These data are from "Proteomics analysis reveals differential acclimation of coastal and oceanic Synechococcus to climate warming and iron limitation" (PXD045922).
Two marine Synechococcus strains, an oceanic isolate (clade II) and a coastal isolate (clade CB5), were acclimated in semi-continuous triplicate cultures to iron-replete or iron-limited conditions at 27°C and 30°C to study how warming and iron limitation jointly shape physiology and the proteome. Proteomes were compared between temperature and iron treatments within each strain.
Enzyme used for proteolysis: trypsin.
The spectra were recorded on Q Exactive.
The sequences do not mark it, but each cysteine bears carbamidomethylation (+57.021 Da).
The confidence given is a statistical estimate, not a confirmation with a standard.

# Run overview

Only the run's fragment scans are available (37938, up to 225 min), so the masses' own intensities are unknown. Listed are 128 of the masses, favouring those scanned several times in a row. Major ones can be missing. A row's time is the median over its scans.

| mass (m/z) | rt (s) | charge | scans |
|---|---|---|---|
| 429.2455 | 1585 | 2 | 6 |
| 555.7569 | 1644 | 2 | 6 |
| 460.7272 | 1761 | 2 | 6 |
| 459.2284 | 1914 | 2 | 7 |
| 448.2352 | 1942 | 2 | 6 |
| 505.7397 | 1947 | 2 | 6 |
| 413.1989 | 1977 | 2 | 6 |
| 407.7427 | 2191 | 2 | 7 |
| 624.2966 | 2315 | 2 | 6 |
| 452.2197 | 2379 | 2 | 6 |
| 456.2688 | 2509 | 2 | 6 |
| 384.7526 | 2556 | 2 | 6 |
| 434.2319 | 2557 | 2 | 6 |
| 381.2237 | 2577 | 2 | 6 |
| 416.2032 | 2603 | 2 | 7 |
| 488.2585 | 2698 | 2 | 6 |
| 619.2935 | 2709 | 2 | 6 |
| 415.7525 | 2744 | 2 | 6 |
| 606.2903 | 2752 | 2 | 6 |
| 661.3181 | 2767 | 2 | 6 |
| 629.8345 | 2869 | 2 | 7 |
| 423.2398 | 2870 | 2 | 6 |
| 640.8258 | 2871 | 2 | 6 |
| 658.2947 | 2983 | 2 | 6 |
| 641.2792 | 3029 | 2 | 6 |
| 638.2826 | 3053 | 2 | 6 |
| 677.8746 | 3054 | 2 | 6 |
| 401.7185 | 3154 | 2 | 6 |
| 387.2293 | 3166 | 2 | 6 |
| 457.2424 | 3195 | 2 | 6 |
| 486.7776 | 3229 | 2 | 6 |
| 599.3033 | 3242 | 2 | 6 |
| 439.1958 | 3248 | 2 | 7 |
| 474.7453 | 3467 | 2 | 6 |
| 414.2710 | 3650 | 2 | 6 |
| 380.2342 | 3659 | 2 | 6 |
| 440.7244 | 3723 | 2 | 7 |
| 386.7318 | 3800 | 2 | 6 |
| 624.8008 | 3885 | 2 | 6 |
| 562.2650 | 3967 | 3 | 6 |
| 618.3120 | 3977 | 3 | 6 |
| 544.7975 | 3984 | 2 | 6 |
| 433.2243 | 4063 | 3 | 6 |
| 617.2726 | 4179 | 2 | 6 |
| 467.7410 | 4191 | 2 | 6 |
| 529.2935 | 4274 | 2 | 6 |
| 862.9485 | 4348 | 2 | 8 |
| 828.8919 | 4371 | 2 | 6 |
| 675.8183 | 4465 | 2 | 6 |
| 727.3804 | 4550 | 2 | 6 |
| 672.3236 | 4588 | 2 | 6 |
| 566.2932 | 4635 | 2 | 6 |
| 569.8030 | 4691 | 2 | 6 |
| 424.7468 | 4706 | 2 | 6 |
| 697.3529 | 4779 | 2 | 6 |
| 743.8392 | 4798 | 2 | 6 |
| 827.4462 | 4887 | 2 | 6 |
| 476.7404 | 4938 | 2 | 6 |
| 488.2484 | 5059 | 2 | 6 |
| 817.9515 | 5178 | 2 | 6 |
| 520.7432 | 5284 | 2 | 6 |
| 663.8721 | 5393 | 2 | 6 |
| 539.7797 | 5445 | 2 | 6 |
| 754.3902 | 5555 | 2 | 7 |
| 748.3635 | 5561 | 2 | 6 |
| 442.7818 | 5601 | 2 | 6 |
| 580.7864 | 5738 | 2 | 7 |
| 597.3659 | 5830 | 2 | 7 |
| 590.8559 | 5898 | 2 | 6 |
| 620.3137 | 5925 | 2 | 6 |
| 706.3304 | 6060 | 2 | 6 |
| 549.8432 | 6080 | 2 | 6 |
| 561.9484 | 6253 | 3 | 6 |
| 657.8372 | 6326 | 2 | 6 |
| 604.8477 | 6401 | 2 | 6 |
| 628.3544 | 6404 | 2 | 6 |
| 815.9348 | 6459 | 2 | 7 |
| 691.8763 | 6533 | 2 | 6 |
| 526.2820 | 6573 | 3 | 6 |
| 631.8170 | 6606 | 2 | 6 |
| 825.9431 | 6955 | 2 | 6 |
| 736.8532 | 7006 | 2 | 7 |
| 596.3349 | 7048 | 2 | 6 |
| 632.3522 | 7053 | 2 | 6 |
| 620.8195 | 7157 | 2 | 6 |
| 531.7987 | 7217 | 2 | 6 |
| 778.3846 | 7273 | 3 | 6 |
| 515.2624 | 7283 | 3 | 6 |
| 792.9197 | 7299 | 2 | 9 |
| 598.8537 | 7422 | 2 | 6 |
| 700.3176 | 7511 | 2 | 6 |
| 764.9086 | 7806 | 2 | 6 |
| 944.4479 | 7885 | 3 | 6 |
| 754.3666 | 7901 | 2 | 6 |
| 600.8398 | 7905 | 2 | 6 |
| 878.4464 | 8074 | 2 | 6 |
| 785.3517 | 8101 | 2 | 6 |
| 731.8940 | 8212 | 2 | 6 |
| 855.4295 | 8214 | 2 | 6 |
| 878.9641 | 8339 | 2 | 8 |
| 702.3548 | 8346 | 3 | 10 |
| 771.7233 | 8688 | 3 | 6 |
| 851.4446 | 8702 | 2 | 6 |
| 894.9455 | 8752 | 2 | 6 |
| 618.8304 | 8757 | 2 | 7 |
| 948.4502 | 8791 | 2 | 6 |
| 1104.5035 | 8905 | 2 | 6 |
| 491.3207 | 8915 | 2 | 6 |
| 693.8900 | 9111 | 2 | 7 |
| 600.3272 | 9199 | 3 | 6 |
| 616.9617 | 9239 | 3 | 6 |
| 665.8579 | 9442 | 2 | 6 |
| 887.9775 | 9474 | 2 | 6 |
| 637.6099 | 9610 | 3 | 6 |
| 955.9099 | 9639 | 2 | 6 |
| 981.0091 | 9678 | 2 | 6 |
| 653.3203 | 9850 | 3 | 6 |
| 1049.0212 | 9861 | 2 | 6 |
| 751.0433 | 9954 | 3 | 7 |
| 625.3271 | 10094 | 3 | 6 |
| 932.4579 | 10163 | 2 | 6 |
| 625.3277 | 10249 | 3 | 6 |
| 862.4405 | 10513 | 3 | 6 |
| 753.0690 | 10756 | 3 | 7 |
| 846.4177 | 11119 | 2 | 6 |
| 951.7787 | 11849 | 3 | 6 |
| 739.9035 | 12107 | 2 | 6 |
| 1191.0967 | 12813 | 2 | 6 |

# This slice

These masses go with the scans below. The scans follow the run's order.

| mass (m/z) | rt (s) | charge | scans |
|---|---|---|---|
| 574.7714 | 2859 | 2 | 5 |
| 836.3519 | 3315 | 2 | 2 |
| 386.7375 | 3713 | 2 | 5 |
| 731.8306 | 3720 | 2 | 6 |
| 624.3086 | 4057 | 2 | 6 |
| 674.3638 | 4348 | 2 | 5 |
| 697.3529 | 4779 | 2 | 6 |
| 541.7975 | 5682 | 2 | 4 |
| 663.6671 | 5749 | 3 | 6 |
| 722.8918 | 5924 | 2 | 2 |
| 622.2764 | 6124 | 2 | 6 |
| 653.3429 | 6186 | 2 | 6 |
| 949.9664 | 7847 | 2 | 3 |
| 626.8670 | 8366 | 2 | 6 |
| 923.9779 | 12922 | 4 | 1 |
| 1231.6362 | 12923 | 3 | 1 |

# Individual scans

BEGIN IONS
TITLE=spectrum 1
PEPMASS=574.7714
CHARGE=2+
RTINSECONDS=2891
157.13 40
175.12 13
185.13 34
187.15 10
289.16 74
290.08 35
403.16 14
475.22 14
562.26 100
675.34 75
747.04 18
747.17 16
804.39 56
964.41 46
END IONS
Peaks accounted for:
mz,ion
175.12,y1
289.16,y2
475.22,y4
562.26,y5
675.34,y6
804.39,y7
964.41,y8
185.13,b2
157.13,a2
290.08,internal-CE
403.16,internal-LCE
Matches:
1) ALCELSADNR [0.99]

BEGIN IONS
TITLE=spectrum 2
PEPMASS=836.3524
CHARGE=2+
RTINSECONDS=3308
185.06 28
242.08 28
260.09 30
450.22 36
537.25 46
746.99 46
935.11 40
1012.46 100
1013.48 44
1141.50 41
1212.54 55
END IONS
Peaks accounted for:
mz,ion
450.22,y4
537.25,y5
1012.46,y9
1141.50,y10
1212.54,y11
260.09,b3
185.06,b2-H2O
242.08,b3-H2O
Matches:
1) DSGAEAEFAEQSSESK [0.90]

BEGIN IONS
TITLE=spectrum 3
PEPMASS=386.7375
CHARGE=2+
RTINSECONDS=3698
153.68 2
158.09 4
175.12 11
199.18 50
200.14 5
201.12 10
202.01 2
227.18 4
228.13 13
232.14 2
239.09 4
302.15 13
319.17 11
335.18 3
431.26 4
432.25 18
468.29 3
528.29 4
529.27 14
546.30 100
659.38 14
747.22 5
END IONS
Peaks accounted for:
mz,ion
175.12,y1
232.14,y2
319.17,y3
432.25,y4
546.30,y5
659.38,y6
227.18,b2
158.09,y1-NH3
302.15,y3-NH3
528.29,y5-H2O
529.27,y5-NH3
199.18,a2
200.14,internal-IN-CO
201.12,internal-LS
228.13,internal-IN
Matches:
1) LINLSGR [0.99]

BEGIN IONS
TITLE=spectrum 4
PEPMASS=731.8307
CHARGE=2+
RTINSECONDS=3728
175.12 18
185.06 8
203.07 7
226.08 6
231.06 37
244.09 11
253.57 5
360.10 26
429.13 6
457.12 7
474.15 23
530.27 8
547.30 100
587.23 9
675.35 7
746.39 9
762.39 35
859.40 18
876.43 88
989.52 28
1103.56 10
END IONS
Peaks accounted for:
mz,ion
175.12,y1
547.30,y4
675.35,y5
762.39,y6
876.43,y7
989.52,y8
1103.56,y9
231.06,b2
360.10,b3
474.15,b4
587.23,b5
530.27,y4-NH3
859.40,y7-NH3
457.12,b4-NH3
203.07,a2
226.08,internal-EN-H2O
244.09,internal-EN
Matches:
1) DDENINSQPFQR [0.99]

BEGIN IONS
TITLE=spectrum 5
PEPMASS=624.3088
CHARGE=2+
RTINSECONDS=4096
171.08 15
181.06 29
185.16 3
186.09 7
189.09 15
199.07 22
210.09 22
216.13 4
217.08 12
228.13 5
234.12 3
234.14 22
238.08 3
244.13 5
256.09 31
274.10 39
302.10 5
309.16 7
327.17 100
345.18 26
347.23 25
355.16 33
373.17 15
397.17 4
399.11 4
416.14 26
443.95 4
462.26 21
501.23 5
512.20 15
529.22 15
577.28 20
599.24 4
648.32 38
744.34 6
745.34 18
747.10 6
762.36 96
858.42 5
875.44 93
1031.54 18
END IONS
Peaks accounted for:
mz,ion
234.14,y2
347.23,y3
462.26,y4
577.28,y5
648.32,y6
762.36,y7
875.44,y8
1031.54,y10
217.08,b2
274.10,b3
373.17,b4
216.13,y2-H2O
744.34,y7-H2O
745.34,y7-NH3
858.42,y8-NH3
199.07,b2-H2O
256.09,b3-H2O
355.16,b4-H2O
189.09,a2
345.18,a4
186.09,internal-NA
228.13,internal-IN
244.13,internal-SGV
302.10,internal-ADD
416.14,internal-NADD
Matches:
1) ESGVINADDLSK [0.99]

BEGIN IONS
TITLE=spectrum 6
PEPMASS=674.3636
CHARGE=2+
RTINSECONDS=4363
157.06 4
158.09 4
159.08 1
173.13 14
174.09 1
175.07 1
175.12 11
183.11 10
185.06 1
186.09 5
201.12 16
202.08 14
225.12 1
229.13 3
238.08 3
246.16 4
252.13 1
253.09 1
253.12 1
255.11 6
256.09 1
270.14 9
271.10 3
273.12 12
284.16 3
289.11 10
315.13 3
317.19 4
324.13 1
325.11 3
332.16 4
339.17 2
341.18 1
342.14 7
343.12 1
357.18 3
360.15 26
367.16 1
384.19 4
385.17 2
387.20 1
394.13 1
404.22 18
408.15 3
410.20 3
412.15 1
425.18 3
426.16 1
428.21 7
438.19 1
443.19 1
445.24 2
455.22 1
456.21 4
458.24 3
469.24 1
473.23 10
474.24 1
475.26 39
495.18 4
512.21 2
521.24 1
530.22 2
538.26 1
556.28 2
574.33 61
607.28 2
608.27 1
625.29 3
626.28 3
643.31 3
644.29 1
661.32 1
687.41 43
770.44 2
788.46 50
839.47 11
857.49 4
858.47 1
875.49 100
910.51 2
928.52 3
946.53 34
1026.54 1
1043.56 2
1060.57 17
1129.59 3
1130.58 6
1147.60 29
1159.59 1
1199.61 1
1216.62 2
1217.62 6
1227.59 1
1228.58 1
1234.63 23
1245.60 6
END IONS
Peaks accounted for:
mz,ion
175.12,y1
246.16,y2
317.19,y3
404.22,y4
475.26,y5
574.33,y6
687.41,y7
788.46,y8
875.49,y9
946.53,y10
1060.57,y11
1147.60,y12
1234.63,y13
201.12,b2
473.23,b5
661.32,b7
158.09,y1-NH3
229.13,y2-NH3
387.20,y4-NH3
458.24,y5-NH3
857.49,y9-H2O
858.47,y9-NH3
928.52,y10-H2O
1129.59,y12-H2O
1130.58,y12-NH3
1216.62,y13-H2O
1217.62,y13-NH3
183.11,b2-H2O
270.14,b3-H2O
384.19,b4-H2O
385.17,b4-NH3
455.22,b5-H2O
456.21,b5-NH3
643.31,b7-H2O
644.29,b7-NH3
173.13,a2
445.24,a5
157.06,internal-SS-H2O
159.08,internal-AS
174.09,internal-SN-CO
175.07,internal-SS
186.09,internal-NA
202.08,internal-SN
255.11,internal-SNA-H2O
271.10,internal-SSN-H2O
273.12,internal-SNA
289.11,internal-SSN
360.15,internal-SSNA
Matches:
1) ISSNASTIVASAAR [0.99]

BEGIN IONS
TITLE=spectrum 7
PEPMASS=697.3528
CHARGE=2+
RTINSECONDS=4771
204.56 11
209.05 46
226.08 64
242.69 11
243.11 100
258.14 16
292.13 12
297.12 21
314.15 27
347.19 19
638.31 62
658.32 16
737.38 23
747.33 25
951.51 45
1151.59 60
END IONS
Peaks accounted for:
mz,ion
347.19,y3
638.31,y5
737.38,y6
951.51,y8
1151.59,y10
243.11,b2
314.15,b3
258.14,y2-H2O
226.08,b2-NH3
297.12,b3-NH3
292.13,internal-YQ
Matches:
1) NQAETLVYQAEK [0.99]

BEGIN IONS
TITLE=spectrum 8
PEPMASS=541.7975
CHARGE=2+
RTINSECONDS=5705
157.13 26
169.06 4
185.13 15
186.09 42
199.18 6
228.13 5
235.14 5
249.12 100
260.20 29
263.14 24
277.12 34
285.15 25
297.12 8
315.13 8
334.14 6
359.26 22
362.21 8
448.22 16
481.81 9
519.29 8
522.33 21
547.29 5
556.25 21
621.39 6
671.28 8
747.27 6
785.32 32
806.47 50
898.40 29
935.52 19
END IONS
Peaks accounted for:
mz,ion
260.20,y2
359.26,y3
522.33,y4
806.47,y7
935.52,y8
277.12,b2
334.14,b3
249.12,a2
186.09,internal-GQ
228.13,internal-QV
235.14,internal-VY-CO
263.14,internal-VY
285.15,internal-GQV
297.12,internal-EGQ-H2O
315.13,internal-EGQ
362.21,internal-VYV
448.22,internal-GQVY
Matches:
1) FEGQVYVLK [0.99]

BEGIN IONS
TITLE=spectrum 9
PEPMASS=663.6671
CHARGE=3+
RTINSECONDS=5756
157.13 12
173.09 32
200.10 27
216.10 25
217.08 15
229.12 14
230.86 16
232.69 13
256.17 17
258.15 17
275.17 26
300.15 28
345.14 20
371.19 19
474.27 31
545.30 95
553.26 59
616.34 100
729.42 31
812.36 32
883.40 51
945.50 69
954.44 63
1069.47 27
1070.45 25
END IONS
Peaks accounted for:
mz,ion
275.17,y2
474.27,y4
545.30,y5
616.34,y6
729.42,y7
945.50,y9
173.09,b2
258.15,y2-NH3
200.10,internal-QA
216.10,internal-SQ
217.08,internal-SE
256.17,internal-LAA
Matches:
1) TATENLSQAQSELAAAQQK [0.90]

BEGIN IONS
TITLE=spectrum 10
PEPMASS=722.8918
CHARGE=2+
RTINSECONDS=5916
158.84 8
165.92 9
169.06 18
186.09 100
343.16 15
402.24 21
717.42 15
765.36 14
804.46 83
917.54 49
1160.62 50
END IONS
Peaks accounted for:
mz,ion
402.24,y3
717.42,y6
804.46,y7
917.54,y8
1160.62,y10
186.09,b2
169.06,b2-NH3
343.16,internal-QVD
Matches:
1) GQVDQLSTTIINR [0.99]

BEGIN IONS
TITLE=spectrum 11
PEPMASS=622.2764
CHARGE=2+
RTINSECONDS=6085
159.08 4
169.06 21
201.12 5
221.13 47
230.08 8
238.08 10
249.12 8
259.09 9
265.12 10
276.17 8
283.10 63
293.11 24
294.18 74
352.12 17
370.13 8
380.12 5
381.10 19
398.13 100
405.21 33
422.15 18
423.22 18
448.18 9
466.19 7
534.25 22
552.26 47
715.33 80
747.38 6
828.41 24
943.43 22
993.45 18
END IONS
Peaks accounted for:
mz,ion
294.18,y2
423.22,y3
552.26,y4
715.33,y5
828.41,y6
943.43,y7
276.17,y2-H2O
405.21,y3-H2O
534.25,y4-H2O
169.06,b2-H2O
283.10,b3-H2O
398.13,b4-H2O
159.08,a2
230.08,internal-ND
259.09,internal-EE
265.12,internal-YE-CO
293.11,internal-YE
422.15,internal-YEE
Matches:
1) EGNDLYEEFK [0.99]

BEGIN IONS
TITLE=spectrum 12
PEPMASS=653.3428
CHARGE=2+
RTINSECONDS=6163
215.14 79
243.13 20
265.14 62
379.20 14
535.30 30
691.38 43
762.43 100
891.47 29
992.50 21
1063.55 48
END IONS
Peaks accounted for:
mz,ion
535.30,y4
691.38,y6
762.43,y7
891.47,y8
992.50,y9
1063.55,y10
243.13,b2
215.14,a2
Matches:
1) ELATEAGVVNFR [0.99]

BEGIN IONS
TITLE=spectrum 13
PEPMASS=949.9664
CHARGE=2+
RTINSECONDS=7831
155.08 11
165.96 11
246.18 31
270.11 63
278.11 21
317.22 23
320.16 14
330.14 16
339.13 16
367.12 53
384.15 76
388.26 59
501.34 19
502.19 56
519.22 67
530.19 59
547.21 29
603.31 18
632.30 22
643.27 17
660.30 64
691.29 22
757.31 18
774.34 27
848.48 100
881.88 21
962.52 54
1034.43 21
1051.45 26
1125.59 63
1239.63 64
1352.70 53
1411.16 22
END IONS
Peaks accounted for:
mz,ion
246.18,y2
317.22,y3
388.26,y4
501.34,y5
848.48,y8
962.52,y9
1125.59,y10
1239.63,y11
1352.70,y12
155.08,b2
270.11,b3
384.15,b4
547.21,b5
660.30,b6
774.34,b7
1051.45,b9
367.12,b4-NH3
530.19,b5-NH3
643.27,b6-NH3
757.31,b7-NH3
1034.43,b9-NH3
519.22,a5
632.30,a6
278.11,internal-NY
603.31,internal-PSYIAA
Matches:
1) PGDNYLNYNPSYIAAVK [0.99]

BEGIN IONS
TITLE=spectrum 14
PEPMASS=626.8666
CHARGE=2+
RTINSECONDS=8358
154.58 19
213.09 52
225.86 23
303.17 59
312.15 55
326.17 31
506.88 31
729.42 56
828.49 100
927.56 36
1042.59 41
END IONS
Peaks accounted for:
mz,ion
303.17,y2
729.42,y6
828.49,y7
927.56,y8
1042.59,y9
326.17,b3
213.09,internal-PD
312.15,internal-PDV
Matches:
1) LPDVVVLVDQR [0.99]

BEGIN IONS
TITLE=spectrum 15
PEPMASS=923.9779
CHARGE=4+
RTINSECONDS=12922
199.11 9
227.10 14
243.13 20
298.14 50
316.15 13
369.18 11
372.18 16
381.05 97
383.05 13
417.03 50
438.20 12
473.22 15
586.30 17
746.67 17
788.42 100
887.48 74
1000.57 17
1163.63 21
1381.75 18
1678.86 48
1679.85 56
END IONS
Peaks accounted for:
mz,ion
788.42,y7
887.48,y8
1000.57,y9
1163.63,y10
1381.75,y12
1678.86,y15
243.13,b2
372.18,b3
473.22,b4
586.30,b5
199.11,internal-PE-CO
227.10,internal-PE
298.14,internal-PEA
316.15,internal-LDS
369.18,internal-PEAA
1679.85,y15 isotope
Matches:
1) LEETIAGFNQILAGELDSLPEAAFYLVGNIEEVK [0.90]

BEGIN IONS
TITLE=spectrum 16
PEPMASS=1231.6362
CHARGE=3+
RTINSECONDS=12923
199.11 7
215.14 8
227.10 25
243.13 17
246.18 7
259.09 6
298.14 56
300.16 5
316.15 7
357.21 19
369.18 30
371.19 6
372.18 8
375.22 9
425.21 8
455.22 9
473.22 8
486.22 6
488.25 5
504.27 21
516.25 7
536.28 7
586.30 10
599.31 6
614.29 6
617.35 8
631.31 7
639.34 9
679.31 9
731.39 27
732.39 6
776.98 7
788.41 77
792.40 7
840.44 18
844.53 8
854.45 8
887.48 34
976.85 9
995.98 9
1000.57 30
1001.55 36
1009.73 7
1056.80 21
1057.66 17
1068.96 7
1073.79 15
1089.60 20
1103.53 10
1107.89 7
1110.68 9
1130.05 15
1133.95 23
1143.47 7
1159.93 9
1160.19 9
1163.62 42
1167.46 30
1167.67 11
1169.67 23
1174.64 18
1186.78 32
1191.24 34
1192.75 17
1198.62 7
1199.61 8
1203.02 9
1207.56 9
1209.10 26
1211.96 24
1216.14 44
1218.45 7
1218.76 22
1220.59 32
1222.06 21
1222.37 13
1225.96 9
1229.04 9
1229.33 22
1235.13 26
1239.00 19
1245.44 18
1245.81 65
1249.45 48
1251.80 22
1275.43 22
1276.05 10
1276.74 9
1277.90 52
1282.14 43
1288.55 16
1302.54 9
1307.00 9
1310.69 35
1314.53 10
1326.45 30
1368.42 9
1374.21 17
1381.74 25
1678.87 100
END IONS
Same neutral mass as scan 15, at another charge and at about the same time. Shared peaks include that scan's b4, b5, y7, y8, y9, y10, y12 and y15.
Peaks accounted for:
mz,ion
246.18,y2
375.22,y3
504.27,y4
617.35,y5
731.39,y6
788.41,y7
887.48,y8
1000.57,y9
1163.62,y10
1310.69,y11
1381.74,y12
1678.87,y15
243.13,b2
372.18,b3
473.22,b4
586.30,b5
1103.53,b10
357.21,y3-H2O
455.22,b4-H2O
639.34,b6-H2O
1198.62,b11-H2O
215.14,a2
1225.96,parent-NH3+++
298.14,internal-PEA
300.16,internal-GEL
316.15,internal-LDS
369.18,internal-PEAA
371.19,internal-LAGE
486.22,internal-NIEE
679.31,internal-PEAAFY
1199.61,b11-H2O isotope
Matches:
1) LEETIAGFNQILAGELDSLPEAAFYLVGNIEEVK [0.99]

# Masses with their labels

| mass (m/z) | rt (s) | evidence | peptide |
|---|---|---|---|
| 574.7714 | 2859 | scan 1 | ALCELSADNR |
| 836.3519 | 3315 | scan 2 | DSGAEAEFAEQSSESK |
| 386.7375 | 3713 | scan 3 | LINLSGR |
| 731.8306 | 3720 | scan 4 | DDENINSQPFQR |
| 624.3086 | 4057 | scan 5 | ESGVINADDLSK |
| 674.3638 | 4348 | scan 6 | ISSNASTIVASAAR |
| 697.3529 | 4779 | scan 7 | NQAETLVYQAEK |
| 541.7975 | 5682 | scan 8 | FEGQVYVLK |
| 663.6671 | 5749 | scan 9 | TATENLSQAQSELAAAQQK |
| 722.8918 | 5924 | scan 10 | GQVDQLSTTIINR |
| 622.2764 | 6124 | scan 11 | EGNDLYEEFK |
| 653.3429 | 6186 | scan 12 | ELATEAGVVNFR |
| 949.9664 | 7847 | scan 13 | PGDNYLNYNPSYIAAVK |
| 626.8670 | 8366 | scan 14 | LPDVVVLVDQR |
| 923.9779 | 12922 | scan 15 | LEETIAGFNQILAGELDSLPEAAFYLVGNIEEVK |
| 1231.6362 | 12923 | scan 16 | LEETIAGFNQILAGELDSLPEAAFYLVGNIEEVK |